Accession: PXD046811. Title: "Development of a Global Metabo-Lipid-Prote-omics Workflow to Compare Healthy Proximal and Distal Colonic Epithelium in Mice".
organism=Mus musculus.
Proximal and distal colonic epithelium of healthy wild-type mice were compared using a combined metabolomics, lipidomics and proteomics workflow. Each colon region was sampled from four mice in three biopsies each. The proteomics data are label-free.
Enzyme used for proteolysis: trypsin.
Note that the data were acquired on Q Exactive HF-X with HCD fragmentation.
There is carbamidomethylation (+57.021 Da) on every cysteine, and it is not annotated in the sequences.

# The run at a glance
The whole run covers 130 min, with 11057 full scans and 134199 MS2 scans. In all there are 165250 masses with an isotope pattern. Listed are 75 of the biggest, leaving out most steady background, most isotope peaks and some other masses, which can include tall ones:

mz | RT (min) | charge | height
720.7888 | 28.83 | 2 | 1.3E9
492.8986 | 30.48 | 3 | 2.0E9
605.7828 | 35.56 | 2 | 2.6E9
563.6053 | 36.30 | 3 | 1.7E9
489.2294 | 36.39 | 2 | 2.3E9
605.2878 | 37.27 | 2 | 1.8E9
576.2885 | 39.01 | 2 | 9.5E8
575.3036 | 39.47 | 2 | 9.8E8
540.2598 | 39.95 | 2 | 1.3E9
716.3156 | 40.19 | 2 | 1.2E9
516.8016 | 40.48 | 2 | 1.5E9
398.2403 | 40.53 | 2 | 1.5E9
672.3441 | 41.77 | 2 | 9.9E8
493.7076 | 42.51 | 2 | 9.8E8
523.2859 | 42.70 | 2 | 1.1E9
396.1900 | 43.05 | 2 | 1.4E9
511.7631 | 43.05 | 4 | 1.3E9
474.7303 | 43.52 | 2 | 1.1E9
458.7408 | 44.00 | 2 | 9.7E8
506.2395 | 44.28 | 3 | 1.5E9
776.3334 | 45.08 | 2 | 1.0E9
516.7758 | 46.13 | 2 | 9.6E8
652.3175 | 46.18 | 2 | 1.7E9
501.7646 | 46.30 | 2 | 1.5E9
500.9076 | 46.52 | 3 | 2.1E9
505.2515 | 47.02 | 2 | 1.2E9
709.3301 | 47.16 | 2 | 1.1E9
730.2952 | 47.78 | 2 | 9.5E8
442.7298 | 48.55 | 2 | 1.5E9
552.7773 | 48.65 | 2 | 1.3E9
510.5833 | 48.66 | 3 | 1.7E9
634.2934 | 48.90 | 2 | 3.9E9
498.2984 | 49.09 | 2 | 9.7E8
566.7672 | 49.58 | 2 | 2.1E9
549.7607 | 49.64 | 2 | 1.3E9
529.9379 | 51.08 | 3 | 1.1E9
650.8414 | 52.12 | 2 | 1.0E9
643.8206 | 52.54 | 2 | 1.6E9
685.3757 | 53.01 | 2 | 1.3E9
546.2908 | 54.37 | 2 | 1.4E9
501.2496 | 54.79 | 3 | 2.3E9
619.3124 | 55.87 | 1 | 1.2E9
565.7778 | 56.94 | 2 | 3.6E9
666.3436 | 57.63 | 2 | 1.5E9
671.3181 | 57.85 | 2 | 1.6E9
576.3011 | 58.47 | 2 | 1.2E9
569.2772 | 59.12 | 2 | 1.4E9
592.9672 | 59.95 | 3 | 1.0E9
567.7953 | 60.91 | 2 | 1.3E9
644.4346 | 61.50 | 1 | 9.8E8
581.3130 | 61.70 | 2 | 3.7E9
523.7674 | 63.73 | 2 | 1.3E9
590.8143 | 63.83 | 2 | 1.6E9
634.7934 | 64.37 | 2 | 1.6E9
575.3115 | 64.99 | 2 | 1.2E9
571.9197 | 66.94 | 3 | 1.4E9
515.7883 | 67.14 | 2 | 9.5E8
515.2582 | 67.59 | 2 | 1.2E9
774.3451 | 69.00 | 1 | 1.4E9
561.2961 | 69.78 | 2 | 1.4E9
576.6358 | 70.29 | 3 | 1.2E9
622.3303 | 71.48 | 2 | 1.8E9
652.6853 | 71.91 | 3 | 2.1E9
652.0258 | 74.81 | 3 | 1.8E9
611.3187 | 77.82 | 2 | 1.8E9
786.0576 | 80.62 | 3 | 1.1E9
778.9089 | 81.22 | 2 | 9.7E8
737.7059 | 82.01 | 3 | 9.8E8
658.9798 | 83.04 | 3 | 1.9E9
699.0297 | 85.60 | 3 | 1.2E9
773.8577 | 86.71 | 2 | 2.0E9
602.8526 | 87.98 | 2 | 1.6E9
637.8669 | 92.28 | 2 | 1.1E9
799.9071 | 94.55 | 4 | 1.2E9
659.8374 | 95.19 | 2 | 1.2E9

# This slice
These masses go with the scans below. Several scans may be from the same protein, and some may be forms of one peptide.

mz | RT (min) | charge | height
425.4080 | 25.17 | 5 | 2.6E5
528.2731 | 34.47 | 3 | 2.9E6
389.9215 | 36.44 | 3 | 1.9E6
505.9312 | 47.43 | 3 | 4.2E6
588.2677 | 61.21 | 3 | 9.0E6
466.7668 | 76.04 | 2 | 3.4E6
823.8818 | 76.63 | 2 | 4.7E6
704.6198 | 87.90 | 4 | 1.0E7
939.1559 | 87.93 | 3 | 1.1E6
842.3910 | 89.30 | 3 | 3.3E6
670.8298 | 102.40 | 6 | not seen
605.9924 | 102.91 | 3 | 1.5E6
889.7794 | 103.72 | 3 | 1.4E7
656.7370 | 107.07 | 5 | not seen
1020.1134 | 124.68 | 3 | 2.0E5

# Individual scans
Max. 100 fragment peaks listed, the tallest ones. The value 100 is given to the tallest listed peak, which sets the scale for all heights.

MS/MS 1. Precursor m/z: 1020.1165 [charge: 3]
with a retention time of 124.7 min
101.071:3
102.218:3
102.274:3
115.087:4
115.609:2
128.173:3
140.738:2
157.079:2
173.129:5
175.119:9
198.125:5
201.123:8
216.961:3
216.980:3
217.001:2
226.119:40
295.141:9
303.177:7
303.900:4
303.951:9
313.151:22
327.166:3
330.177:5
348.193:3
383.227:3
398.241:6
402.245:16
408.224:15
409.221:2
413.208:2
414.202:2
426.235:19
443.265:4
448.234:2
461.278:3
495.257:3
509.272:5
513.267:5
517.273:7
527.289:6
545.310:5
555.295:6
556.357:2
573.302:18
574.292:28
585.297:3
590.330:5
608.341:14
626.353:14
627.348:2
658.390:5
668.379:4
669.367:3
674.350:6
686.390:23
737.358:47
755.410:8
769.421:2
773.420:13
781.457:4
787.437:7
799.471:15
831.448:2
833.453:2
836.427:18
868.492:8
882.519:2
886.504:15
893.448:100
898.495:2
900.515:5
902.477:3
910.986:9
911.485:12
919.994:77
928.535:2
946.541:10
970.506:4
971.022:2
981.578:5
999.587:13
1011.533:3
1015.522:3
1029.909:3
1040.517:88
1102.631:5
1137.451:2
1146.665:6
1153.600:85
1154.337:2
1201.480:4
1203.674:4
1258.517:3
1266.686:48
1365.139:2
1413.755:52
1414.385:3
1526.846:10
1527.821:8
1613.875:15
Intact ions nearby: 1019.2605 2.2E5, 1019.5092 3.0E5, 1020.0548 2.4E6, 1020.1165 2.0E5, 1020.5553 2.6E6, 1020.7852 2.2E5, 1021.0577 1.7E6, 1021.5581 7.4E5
Call: DLTTLLEDVSSMYEGCCEGDVVHCIR
Assignment confidence: 60%
Peaks accounted for:
ion	m/z
y1	175.12
a2	201.12
b4-H2O	413.21
y3	448.23
y4	585.30
y17++	1029.91
y20++	1201.48
Likely co-fragmented peptide: VTPQSLFILFGVYGDVQR, charge 2, m/z 1020.05; its peaks: y2 303.18, y3 402.25, b4 426.24, b5 513.27, y4 517.27, y5 574.29, b6 626.35, y6 737.36, b7 773.42, y7 836.43, b8 886.50, y8 893.45, b9 999.59, y9 1040.52, y10 1153.60, b11 1203.67, y11 1266.69, y12 1413.76, y13 1526.85, y14 1613.88

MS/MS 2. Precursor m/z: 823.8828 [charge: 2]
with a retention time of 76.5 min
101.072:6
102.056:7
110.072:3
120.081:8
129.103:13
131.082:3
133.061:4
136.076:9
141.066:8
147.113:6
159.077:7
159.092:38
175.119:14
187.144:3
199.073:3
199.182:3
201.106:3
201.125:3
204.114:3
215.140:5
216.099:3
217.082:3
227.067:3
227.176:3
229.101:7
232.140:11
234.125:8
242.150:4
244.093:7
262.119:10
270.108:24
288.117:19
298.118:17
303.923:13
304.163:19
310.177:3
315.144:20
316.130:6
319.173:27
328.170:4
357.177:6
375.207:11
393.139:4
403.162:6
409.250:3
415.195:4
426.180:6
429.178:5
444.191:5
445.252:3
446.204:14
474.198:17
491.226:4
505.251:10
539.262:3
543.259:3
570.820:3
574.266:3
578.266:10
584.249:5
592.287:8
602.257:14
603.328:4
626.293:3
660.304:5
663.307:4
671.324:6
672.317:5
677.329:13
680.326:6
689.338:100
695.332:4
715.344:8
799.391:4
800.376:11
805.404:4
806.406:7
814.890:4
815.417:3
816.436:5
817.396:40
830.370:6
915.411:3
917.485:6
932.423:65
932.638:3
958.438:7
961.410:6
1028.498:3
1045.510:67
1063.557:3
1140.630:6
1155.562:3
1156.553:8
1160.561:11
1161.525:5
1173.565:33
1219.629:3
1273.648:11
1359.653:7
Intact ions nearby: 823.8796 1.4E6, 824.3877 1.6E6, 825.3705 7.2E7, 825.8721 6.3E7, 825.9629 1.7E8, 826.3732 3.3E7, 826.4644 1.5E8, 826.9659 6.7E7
Call: ASEWQLDQPSWSGR
Assignment confidence: 99%
Peaks accounted for:
ion	m/z
imm Q	101.07
imm E	102.06
a2	131.08
b2-H2O	141.07
b2	159.08
imm W	159.09
y1	175.12
internal SE-H2O	199.07
internal DQ-CO	216.10
internal SE	217.08
y2	232.14
internal QL	242.15
internal DQ	244.09
b3-H2O	270.11
b3	288.12
internal EW-H2O	298.12
internal WQ	315.14
internal EW	316.13
y3	319.17
internal QLD	357.18
internal SEW	403.16
internal EWQ-H2O	426.18
internal EWQ	444.19
a4	446.20
b4	474.20
y4	505.25
internal WQLD	543.26
a5	574.27
b5-H2O	584.25
y5	592.29
b5	602.26
y6-H2O	671.32
y6-NH3	672.32
y11++	680.33
y6	689.34
b6	715.34
y7-H2O	799.39
y7-NH3	800.38
y7	817.40
b7	830.37
y8	932.42
b8	958.44
y9	1045.51
y10-H2O	1155.56
y10	1173.57
y11	1359.65

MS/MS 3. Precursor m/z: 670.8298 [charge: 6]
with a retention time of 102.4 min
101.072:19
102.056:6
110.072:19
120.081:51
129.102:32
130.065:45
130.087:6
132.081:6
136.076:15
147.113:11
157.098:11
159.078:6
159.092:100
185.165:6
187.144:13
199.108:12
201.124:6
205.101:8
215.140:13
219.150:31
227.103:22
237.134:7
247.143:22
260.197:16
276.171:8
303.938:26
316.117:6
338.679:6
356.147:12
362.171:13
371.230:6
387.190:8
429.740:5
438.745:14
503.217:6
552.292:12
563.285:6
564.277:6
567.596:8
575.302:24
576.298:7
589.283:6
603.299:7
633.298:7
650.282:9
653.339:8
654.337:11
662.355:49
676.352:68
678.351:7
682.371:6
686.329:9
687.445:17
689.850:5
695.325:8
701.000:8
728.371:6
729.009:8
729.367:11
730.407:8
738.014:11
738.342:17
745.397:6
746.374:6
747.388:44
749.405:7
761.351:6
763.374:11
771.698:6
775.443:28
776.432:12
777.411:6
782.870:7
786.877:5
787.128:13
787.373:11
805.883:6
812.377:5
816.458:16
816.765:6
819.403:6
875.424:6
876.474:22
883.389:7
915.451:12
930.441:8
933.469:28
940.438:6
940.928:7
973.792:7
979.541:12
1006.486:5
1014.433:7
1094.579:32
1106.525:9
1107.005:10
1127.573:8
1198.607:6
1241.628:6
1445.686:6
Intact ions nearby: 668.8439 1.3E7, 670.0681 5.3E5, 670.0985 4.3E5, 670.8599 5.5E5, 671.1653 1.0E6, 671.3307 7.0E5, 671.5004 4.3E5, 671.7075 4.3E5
Call: FKETGVITPEEFVAAGDHLVHHCPTWQWATGEELK
Assignment confidence: 90%
Peaks accounted for:
ion	m/z
imm Q	101.07
imm E	102.06
imm H	110.07
imm F	120.08
y1-H2O	129.10
y1-NH3	130.09
y1	147.11
internal GV	157.10
internal TG	159.08
imm W	159.09
internal IT-CO	187.14
internal TP	199.11
internal IT	215.14
internal FV-CO	219.15
internal PE	227.10
internal VH	237.13
internal FV	247.14
y2	260.20
b2	276.17
internal GEE	316.12
y6++	338.68
internal PEE	356.15
y3-H2O	371.23
internal ETGV	387.19
b8-H2O++	429.74
b8++	438.75
internal PEEF	503.22
b5	563.29
y5	575.30
b6	662.36
y6	676.35
b12++	689.85
y7	747.39
b7	775.44
y8-H2O	915.45
y24+++	930.44
y8	933.47
y15++	940.44
y18-NH3++	1106.53

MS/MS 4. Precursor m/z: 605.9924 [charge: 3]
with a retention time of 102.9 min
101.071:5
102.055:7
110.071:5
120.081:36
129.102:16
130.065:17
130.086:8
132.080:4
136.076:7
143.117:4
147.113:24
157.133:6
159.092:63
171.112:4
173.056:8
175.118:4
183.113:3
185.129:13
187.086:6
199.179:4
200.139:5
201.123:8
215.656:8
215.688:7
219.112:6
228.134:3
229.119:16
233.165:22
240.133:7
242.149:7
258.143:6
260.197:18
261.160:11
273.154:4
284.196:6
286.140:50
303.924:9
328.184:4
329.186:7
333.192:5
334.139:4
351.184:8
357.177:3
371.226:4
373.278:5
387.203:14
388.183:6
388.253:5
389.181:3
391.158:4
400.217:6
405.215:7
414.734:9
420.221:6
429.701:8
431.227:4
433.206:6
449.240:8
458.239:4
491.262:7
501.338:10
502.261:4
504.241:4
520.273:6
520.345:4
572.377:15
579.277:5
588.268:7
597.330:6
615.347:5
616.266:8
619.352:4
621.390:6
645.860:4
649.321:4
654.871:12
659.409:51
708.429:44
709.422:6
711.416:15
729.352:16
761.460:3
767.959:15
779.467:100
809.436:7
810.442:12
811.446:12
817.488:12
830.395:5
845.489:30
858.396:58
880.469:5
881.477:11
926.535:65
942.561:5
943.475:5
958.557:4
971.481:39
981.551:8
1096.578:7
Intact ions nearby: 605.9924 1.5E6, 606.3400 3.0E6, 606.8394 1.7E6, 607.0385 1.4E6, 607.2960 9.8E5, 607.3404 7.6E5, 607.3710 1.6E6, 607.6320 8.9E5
Call: SGDREALELWSALQLK
Assignment confidence: 99%
Peaks accounted for:
ion	m/z
imm Q	101.07
imm E	102.06
y1-H2O	129.10
y1-NH3	130.09
y1	147.11
imm W	159.09
y2	260.20
y3-NH3	371.23
internal LWS	387.20
y3	388.25
internal SALQ	400.22
y7-NH3++	414.73
b8++	429.70
internal LWSA	458.24
y4	501.34
y5	572.38
b10++	579.28
b6	616.27
y6	659.41
b7	729.35
a8	830.40
y7	845.49
b8	858.40
b9	971.48
Likely co-fragmented peptide: GDLFASTFLIK, charge 2, m/z 606.33; its peaks: b2 173.06, b3 286.14, y3 373.28, b4 433.21, y6 708.43, y7 779.47, y8 926.54

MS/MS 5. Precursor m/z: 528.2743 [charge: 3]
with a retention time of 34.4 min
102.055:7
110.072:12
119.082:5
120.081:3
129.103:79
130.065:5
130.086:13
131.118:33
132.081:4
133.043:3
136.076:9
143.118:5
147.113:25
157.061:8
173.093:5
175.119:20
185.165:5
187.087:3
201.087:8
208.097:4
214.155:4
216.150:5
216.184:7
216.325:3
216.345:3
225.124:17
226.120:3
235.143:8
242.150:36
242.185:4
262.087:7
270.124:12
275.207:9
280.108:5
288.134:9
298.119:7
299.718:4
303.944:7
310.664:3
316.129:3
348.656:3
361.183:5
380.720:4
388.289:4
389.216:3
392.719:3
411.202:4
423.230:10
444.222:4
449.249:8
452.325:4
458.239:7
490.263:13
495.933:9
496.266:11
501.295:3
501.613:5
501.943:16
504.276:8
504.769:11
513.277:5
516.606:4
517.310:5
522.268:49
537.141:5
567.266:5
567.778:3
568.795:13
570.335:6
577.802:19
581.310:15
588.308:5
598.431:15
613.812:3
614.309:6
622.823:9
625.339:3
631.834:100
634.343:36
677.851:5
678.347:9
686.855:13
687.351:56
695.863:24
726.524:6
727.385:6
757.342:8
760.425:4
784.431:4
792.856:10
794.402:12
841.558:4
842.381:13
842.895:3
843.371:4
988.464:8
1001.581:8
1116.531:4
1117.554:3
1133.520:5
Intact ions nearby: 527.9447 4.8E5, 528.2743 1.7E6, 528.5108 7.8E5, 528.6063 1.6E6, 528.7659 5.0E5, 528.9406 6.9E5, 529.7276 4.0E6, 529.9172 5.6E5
Call: EWLEQHKDKVDR
Assignment confidence: 90%
Peaks accounted for:
ion	m/z
a1	102.06
imm H	110.07
y1	175.12
a2	288.13
b2-H2O	298.12
b2	316.13
y6++	380.72
y3	389.22
b3-H2O	411.20
y10+++	423.23
y7++	449.25
y8-H2O++	504.28
y8-NH3++	504.77
y8++	513.28
y4	517.31
p-H2O+++	522.27
y9-H2O++	568.80
y9++	577.80
y10-H2O++	625.34
y10++	634.34
y11++	727.39
y6	760.43

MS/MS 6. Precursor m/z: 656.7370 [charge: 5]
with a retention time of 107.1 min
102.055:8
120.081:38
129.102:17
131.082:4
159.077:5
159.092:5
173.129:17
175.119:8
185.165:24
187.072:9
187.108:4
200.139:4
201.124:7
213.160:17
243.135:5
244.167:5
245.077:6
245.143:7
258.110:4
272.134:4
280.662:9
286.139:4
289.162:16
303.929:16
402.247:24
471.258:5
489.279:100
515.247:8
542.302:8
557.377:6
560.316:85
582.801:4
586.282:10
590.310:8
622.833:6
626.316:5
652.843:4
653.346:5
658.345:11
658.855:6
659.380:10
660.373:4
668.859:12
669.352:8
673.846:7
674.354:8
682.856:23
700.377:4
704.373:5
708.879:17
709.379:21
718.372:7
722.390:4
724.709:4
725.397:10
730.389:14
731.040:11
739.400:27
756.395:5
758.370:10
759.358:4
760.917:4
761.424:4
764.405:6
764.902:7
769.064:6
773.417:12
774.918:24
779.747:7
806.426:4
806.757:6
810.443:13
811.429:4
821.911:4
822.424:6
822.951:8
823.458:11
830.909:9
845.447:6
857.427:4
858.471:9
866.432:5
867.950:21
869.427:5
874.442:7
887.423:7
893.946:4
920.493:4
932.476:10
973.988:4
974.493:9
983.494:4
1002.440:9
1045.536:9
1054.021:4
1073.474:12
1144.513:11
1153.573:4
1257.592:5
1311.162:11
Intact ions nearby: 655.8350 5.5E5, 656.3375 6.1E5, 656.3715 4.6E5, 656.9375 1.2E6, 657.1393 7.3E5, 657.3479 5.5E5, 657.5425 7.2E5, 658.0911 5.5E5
Call: VLEELHKAEDSLLAADETAAKAEADVASLNR
Assignment confidence: 90%
Peaks accounted for:
ion	m/z
imm E	102.06
internal AS-CO	131.08
internal AS	159.08
internal SL-CO	173.13
y1	175.12
a2	185.17
internal AD	187.07
internal KA	200.14
internal SL	201.12
b2	213.16
internal LE	243.14
internal ED	245.08
y4++	245.14
internal AAD	258.11
y2-NH3	272.13
y5++	280.66
internal ADV	286.14
y2	289.16
y3	402.25
y4	489.28
y5-H2O	542.30
y5	560.32
b10++	582.80
y12++	622.83
b11++	626.32
y13++	658.35
y6	659.38
b12-H2O++	673.85
b12-H2O++ isotope	674.35
b12++	682.86
y14++	708.88
y14++ isotope	709.38
b13-H2O++	730.39
b13++	739.40
y7-H2O	756.40
b14++	774.92
b15++	810.44
y16-H2O++	821.91
y16++	830.91
y8	845.45
y17-H2O++	857.43
y17++	866.43
b16++	867.95
b25+++	874.44
b17++	932.48
b18-H2O++	973.99
y9	974.49
y10	1045.54
b20++	1054.02
b25++	1311.16

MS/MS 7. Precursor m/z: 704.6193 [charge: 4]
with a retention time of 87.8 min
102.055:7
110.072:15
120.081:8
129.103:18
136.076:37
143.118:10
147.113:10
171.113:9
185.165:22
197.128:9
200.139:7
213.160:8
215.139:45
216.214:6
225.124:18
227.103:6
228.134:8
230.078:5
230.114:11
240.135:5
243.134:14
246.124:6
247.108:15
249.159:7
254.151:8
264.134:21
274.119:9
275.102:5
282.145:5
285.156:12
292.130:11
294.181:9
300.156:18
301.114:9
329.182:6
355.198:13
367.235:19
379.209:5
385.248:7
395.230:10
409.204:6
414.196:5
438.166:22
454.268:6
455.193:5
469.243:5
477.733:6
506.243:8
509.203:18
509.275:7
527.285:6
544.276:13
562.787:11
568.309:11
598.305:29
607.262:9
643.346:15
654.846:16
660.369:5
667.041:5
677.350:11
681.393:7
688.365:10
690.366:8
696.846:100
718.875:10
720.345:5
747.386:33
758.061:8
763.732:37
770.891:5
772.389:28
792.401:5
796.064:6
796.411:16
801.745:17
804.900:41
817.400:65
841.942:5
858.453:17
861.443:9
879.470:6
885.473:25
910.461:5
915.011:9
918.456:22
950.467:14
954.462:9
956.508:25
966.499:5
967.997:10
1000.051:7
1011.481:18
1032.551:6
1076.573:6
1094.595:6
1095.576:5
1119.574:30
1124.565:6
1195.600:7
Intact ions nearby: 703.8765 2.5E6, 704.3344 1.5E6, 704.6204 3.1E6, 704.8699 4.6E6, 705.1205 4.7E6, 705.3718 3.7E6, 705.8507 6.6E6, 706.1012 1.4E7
Call: ELGLNPEKVNIDGGAIALGHPLGASGCR
Assignment confidence: 99%
Peaks accounted for:
ion	m/z
a1	102.06
imm H	110.07
internal LG-CO	143.12
internal LG	171.11
internal LN-CO	200.14
a2	215.14
b2-H2O	225.12
internal PE	227.10
internal LN	228.13
internal DGG	230.08
b2	243.13
b3-H2O	282.15
internal GLN	285.16
b3	300.16
internal DGGA	301.11
internal LGAS	329.18
internal PEK	355.20
internal ALGH	379.21
b4-H2O	395.23
y8++	409.20
internal PEKV	454.27
internal NPEK	469.24
y9++	477.73
y10++	506.24
b5-H2O	509.28
b5	527.29
y11++	562.79
internal PEKVN	568.31
y12++	598.31
y6	607.26
y13++	654.85
internal PEKVNI	681.39
y21+++	688.37
b13++	690.37
b14++	718.88
y7	720.35
y16++	747.39
y23+++	763.73
y24+++	801.75
y17++	804.90
y8	817.40
y26+++	858.45
y18++	861.44
y19++	918.46
y9	954.46
y20++	968.00
y10	1011.48
b10-H2O	1076.57
b10	1094.60
y11	1124.57
y12	1195.60

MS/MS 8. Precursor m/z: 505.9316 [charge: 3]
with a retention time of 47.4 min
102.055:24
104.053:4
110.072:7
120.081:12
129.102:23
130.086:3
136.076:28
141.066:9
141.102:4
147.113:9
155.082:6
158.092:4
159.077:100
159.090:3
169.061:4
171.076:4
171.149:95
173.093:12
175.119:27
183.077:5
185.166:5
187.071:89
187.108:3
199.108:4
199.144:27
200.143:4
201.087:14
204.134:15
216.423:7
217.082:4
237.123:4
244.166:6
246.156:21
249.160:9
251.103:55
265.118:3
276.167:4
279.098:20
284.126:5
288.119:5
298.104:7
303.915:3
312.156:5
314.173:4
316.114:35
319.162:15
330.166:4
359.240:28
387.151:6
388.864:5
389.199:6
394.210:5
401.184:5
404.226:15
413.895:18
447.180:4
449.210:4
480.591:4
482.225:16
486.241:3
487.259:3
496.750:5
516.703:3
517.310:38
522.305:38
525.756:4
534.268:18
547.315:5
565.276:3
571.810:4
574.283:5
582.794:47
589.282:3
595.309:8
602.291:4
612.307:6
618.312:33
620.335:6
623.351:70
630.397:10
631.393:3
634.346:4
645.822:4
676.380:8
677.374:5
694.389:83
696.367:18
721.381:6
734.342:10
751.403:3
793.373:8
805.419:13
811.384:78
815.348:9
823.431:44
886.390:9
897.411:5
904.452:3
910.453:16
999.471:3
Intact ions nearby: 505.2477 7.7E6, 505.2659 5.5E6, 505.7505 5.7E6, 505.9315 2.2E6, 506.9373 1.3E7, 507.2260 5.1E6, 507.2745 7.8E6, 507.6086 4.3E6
Call: AKADAGGEDAILQTR
Assignment confidence: 90%
Peaks accounted for:
ion	m/z
imm E	102.06
y1-NH3	158.09
y1	175.12
b2	200.14
y2	276.17
y3	404.23
y4	517.31
b13-NH3++	612.31
y5	630.40
b9	815.35
b10	886.39
b11	999.47
Likely co-fragmented peptide: DAEATYLAR, charge 2, m/z 505.25; its peaks: b2 187.07, y2 246.16, b3 316.11, y3 359.24, b4 387.15, y4 522.31, y5 623.35, y6 694.39, y7 823.43

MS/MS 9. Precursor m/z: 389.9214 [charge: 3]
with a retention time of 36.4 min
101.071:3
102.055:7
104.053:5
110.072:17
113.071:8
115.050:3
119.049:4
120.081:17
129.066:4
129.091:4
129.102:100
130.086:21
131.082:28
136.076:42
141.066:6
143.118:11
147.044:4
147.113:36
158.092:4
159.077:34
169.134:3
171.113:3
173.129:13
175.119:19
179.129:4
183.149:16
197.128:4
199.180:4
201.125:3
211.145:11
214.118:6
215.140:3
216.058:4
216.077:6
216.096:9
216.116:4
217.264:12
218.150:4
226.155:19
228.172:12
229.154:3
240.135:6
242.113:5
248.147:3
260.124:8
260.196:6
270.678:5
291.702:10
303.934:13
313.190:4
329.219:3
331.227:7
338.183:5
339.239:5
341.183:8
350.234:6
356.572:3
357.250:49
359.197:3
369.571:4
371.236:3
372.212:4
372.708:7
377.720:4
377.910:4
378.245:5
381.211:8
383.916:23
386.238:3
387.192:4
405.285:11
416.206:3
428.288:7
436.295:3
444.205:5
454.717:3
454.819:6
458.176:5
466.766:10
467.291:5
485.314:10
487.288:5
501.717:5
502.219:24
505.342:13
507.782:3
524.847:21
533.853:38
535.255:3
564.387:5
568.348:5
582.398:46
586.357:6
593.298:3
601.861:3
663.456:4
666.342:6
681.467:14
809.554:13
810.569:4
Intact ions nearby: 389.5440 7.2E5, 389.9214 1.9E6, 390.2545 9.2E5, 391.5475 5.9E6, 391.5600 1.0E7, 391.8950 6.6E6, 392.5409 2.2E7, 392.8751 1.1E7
Call: TGTVKVPKPIK
Assignment confidence: 99%
Peaks accounted for:
ion	m/z
y1-H2O	129.10
y1-NH3	130.09
a2	131.08
b2-H2O	141.07
y1	147.11
b2	159.08
internal VP-CO	169.13
internal TV-CO	173.13
y3++	179.13
internal PI-CO	183.15
internal VP	197.13
internal TV	201.13
internal PI	211.15
internal PK	226.16
internal VK	228.17
b3-H2O	242.11
b3	260.12
y2	260.20
y5++	291.70
internal TVK	329.22
y3-H2O	339.24
b4-H2O	341.18
y3	357.25
b4	359.20
p-H2O+++	383.92
internal GTVK	386.24
y7++	405.29
internal TVKV	428.29
internal PKPI	436.30
y8++	454.82
b5	487.29
y9++	505.34
y10-H2O++	524.85
y10++	533.85
b6-H2O	568.35
y5	582.40
b6	586.36
y6	681.47
y7	809.55

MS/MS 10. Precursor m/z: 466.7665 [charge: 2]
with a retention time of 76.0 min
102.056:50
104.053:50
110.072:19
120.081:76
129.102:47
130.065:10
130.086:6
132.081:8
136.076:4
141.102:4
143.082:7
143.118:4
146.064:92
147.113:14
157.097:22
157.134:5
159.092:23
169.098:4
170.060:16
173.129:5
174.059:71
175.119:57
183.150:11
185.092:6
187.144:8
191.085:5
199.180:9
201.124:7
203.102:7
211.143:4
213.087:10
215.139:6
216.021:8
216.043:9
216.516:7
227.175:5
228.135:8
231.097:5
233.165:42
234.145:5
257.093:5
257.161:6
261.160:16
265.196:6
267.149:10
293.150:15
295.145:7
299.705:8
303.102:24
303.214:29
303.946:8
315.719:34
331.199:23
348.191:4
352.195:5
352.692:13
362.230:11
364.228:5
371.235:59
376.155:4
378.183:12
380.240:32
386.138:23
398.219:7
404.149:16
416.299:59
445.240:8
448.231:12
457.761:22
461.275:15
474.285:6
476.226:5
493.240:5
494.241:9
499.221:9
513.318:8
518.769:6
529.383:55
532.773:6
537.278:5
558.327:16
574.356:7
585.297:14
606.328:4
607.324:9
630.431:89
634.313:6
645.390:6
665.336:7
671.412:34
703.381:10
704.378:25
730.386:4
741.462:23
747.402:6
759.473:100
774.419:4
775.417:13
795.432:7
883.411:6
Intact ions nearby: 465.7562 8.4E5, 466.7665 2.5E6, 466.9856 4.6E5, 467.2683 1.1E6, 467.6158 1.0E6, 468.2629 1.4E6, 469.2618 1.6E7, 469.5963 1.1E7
Call: [Acetyl]-METLLKR
Assignment confidence: 99%
Peaks accounted for:
ion	m/z
imm E	102.06
imm M	104.05
a1	146.06
b1	174.06
y1	175.12
internal TL-CO	187.14
internal LL-CO	199.18
internal ET-CO	203.10
internal ET-H2O	213.09
internal TL	215.14
internal LL	227.18
internal ET	231.10
y4++	265.20
b2	303.10
y2	303.21
y5++	315.72
y6-H2O++	371.24
a3	376.16
y6++	380.24
b3-H2O	386.14
b3	404.15
y3	416.30
p-H2O++	457.76
b4-H2O	499.22
y4	529.38
y5	630.43
y6-H2O	741.46
y6	759.47

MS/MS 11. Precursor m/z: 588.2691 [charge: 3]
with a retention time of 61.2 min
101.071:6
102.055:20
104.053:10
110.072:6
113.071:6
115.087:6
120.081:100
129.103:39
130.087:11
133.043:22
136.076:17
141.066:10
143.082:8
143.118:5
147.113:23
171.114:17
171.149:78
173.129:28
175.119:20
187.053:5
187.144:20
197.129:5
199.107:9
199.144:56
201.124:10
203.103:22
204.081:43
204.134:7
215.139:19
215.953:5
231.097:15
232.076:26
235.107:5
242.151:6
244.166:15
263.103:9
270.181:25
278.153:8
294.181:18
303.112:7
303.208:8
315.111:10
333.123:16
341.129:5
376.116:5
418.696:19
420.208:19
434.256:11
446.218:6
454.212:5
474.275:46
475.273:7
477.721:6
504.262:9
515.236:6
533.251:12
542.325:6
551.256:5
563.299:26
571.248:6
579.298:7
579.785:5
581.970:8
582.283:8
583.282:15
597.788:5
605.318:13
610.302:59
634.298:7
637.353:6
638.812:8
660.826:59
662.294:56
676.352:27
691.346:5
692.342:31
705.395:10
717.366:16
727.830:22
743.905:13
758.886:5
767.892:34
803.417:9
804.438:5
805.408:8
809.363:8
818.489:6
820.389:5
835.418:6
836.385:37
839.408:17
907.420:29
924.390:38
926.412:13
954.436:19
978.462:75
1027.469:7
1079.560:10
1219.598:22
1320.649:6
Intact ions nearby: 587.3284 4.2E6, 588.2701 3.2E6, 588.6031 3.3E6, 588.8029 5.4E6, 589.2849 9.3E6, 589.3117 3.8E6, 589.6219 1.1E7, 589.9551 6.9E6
Call: RMTGSEFDFEEMKR
Assignment confidence: 99%
Peaks accounted for:
ion	m/z
imm E	102.06
imm M	104.05
imm F	120.08
y1	175.12
y6++	420.21
y3	434.26
b4	446.22
y7++	477.72
b5-H2O	515.24
b5	533.25
y8++	551.26
y4	563.30
a6	634.30
b6	662.29
y5	692.34
b7	809.36
y6	839.41
b8	924.39
y7	954.44
Likely co-fragmented peptide: VVAACAMPVMK, charge 2, m/z 588.80; its peaks: y1 147.11, b2 199.14, b3 270.18, y2 278.15, y4 474.28, y5 605.32, y6 676.35, y7 836.39, y8 907.42, y9 978.46

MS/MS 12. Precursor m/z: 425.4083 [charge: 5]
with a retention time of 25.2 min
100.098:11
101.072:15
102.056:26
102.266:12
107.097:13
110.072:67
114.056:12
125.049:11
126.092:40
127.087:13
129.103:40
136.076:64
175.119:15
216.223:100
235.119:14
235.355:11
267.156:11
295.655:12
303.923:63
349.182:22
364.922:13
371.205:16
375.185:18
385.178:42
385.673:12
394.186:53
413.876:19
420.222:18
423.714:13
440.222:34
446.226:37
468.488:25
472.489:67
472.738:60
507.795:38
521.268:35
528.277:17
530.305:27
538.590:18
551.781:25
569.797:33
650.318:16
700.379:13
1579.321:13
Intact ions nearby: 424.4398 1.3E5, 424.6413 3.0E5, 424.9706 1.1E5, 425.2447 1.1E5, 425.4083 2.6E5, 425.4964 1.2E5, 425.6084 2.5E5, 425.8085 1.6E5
Call: ERKEEDPHTTLHETASSR
Assignment confidence: 99%
Peaks accounted for:
ion	m/z
a1	102.06
imm H	110.07
y1	175.12
y3	349.18
b6-H2O++	385.18
b6-NH3++	385.67
b6++	394.19
y11+++	413.88
y4	420.22
b11+++	446.23
y5	521.27
y10++	551.78
y6	650.32

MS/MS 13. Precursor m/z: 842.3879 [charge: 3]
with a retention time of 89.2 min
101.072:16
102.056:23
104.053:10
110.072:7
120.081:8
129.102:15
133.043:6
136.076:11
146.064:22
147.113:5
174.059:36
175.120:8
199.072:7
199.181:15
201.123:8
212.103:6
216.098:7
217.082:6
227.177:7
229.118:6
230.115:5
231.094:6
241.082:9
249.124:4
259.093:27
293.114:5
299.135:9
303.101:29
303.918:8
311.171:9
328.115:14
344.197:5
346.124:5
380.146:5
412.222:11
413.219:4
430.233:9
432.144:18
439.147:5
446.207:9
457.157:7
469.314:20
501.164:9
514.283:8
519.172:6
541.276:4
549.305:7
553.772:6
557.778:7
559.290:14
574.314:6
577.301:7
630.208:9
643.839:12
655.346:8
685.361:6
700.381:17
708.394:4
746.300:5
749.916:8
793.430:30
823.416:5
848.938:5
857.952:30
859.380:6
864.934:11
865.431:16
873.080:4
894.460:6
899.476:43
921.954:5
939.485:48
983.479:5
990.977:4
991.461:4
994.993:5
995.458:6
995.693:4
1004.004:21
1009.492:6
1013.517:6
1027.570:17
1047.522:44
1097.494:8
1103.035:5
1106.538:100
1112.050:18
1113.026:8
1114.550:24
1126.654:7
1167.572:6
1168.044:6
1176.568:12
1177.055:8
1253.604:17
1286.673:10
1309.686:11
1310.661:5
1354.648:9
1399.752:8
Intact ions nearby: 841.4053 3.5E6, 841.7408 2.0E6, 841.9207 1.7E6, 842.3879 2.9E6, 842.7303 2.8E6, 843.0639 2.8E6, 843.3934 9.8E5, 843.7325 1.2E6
Call: [Acetyl]-MEESEYESVLCVKPEVHVYR
Assignment confidence: 90%
Peaks accounted for:
ion	m/z
imm E	102.06
imm M	104.05
imm H	110.07
imm C(cam)	133.04
imm Y	136.08
a1	146.06
b1	174.06
y1	175.12
internal ES-H2O	199.07
internal EV-CO	201.12
internal ES	217.08
internal EV	229.12
internal EE-H2O	241.08
internal EE	259.09
internal EY	293.11
b2	303.10
internal EES-H2O	328.12
internal EES	346.12
internal SEY	380.15
b3	432.14
b4-H2O	501.16
y8++	514.28
b4	519.17
y4	574.31
b5-H2O	630.21
y10++	643.84
y11++	700.38
y12++	749.92
y13++	793.43
y14-H2O++	848.94
y14++	857.95
y7	899.48
y15++	939.49
y16-H2O++	994.99
y16++	1004.00
y8	1027.57
y17++	1047.52
y18-H2O++	1103.04
y18++	1112.05
y9	1126.65
y19-H2O++	1167.57
y19-NH3++	1168.04
y19++	1176.57
y10	1286.67
y11	1399.75

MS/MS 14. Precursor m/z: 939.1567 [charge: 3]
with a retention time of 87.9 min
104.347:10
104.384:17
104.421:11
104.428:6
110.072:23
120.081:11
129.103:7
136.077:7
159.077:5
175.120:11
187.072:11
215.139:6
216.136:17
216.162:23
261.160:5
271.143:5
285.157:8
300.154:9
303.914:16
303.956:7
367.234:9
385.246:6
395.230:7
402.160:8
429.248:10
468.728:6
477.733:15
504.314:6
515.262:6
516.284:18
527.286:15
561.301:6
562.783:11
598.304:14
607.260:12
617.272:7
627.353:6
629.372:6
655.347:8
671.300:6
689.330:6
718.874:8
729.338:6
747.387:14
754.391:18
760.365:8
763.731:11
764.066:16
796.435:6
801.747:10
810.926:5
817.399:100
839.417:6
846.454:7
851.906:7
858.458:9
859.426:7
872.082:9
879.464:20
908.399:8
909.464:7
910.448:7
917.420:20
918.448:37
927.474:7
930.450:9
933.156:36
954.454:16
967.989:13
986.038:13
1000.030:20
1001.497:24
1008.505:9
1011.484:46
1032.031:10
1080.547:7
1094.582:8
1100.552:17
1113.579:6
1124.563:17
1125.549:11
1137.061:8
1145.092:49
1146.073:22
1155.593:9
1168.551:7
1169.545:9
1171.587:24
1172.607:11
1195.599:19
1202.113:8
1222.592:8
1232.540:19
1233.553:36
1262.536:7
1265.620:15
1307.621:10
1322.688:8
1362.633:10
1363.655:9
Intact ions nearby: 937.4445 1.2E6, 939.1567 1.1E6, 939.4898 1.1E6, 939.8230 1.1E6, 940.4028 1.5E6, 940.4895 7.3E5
The same neutral mass as scan 7, at another charge and at about the same time. Shared peaks include that scan's y10, y11, y11++, y12, y12++, y16++, y19++ and y20++.
Call: ELGLNPEKVNIDGGAIALGHPLGASGCR
Assignment confidence: 99%
Peaks accounted for:
ion	m/z
imm H	110.07
internal AS	159.08
y1	175.12
a2	215.14
internal GLN	285.16
b3	300.15
b4-H2O	395.23
y9-H2O++	468.73
y9++	477.73
b5	527.29
y11++	562.78
y12++	598.30
y6	607.26
b14++	718.87
y16++	747.39
b15++	754.39
b16++	810.93
y8	817.40
b17++	846.45
y19-H2O++	909.46
y19++	918.45
p-H2O+++	933.16
y9	954.45
y20++	967.99
b20++	1000.03
y10	1011.48
y21++	1032.03
b10	1094.58
y11	1124.56
y23++	1145.09
y12	1195.60
y24++	1202.11
b12	1322.69

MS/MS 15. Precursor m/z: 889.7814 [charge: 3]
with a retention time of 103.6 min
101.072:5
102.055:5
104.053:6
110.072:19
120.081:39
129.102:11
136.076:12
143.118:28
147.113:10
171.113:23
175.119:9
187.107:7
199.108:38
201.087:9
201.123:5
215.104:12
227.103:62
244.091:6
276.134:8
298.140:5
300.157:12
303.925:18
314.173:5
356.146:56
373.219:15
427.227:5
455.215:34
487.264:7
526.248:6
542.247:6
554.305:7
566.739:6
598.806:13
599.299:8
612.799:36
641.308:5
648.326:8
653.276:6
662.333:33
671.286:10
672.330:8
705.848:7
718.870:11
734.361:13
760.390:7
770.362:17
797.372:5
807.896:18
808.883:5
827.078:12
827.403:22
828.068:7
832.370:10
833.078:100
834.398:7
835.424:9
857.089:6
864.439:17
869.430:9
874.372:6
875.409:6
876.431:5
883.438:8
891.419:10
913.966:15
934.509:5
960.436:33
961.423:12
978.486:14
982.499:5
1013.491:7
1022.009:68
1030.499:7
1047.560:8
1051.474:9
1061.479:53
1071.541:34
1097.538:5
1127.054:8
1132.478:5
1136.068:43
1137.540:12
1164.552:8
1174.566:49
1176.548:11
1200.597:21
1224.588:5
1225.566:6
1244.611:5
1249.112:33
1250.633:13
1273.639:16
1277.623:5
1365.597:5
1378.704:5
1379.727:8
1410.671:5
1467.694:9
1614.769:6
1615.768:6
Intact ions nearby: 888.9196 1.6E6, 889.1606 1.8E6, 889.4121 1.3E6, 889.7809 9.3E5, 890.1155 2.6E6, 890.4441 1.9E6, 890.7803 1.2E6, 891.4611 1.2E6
Call: VAPEEVSEVIFGHVLTAGCGQNPTR
Assignment confidence: 99%
Peaks accounted for:
ion	m/z
imm Q	101.07
imm E	102.06
imm H	110.07
imm F	120.08
a2	143.12
b2	171.11
y1	175.12
internal VS	187.11
internal PT	199.11
internal PE	227.10
internal APE	298.14
internal PEE	356.15
y3	373.22
internal PEEV	455.22
y4	487.26
b5	526.25
internal PEEVS	542.25
internal PEEVSE	671.29
y6	672.33
y13++	705.85
y14++	734.36
y15++	807.90
y7	832.37
y23+++	833.08
y16++	864.44
y17++	913.97
y9	960.44
y18++	978.49
y19-NH3++	1013.49
y19++	1022.01
y10	1061.48
y20++	1071.54
y21-H2O++	1127.05
y21++	1136.07
y11	1174.57
b11	1200.60
y23++	1249.11
y12	1273.64
y13	1410.67
y14	1467.69
y15	1614.77
y15 isotope	1615.77

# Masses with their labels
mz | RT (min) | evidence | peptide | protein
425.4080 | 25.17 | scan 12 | ERKEEDPHTTLHETASSR | Plpp1
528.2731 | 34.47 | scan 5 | EWLEQHKDKVDR | Macrod1
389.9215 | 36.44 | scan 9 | TGTVKVPKPIK | Fn3krp
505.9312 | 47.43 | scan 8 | AKADAGGEDAILQTR | Atg3
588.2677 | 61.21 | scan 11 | RMTGSEFDFEEMKR | Gdi2
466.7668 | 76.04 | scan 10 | [Acetyl]-METLLKR | Fn3krp
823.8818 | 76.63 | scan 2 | ASEWQLDQPSWSGR | Necap2
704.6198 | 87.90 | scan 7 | ELGLNPEKVNIDGGAIALGHPLGASGCR | Acat2
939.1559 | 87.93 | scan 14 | ELGLNPEKVNIDGGAIALGHPLGASGCR | Acat2
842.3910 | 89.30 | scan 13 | [Acetyl]-MEESEYESVLCVKPEVHVYR | Necap2
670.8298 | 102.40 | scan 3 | FKETGVITPEEFVAAGDHLVHHCPTWQWATGEELK | Atg3
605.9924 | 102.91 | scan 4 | SGDREALELWSALQLK | Fn3krp
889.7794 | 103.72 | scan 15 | VAPEEVSEVIFGHVLTAGCGQNPTR | Acat2
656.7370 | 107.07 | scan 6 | VLEELHKAEDSLLAADETAAKAEADVASLNR | Tpm1
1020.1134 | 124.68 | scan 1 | DLTTLLEDVSSMYEGCCEGDVVHCIR (uncertain) | Afm, if the peptide is right

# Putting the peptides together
- Scans 2 and 13: 2 peptides of Adaptin ear-binding coat-associated protein 2 (Necap2, Q9D1J1). These scans cover residues 1-20 and 32-45 of its 266 residues.
- Scans 3 and 8: 2 peptides of Ubiquitin-like-conjugating enzyme ATG3 (Atg3, Q9CPX6). These scans cover residues 28-62 and 184-198 of its 314 residues.
- Scans 4, 9 and 10: 3 peptides of Ketosamine-3-kinase (Fn3krp, Q8K274). These scans cover residues 1-7, 65-75 and 184-199 of its 309 residues.
- Scans 7, 14 and 15: 2 peptides of Acetyl-CoA acetyltransferase, cytosolic (Acat2, Q8CAY6). These scans cover residues 47-71 and 334-361 of its 397 residues.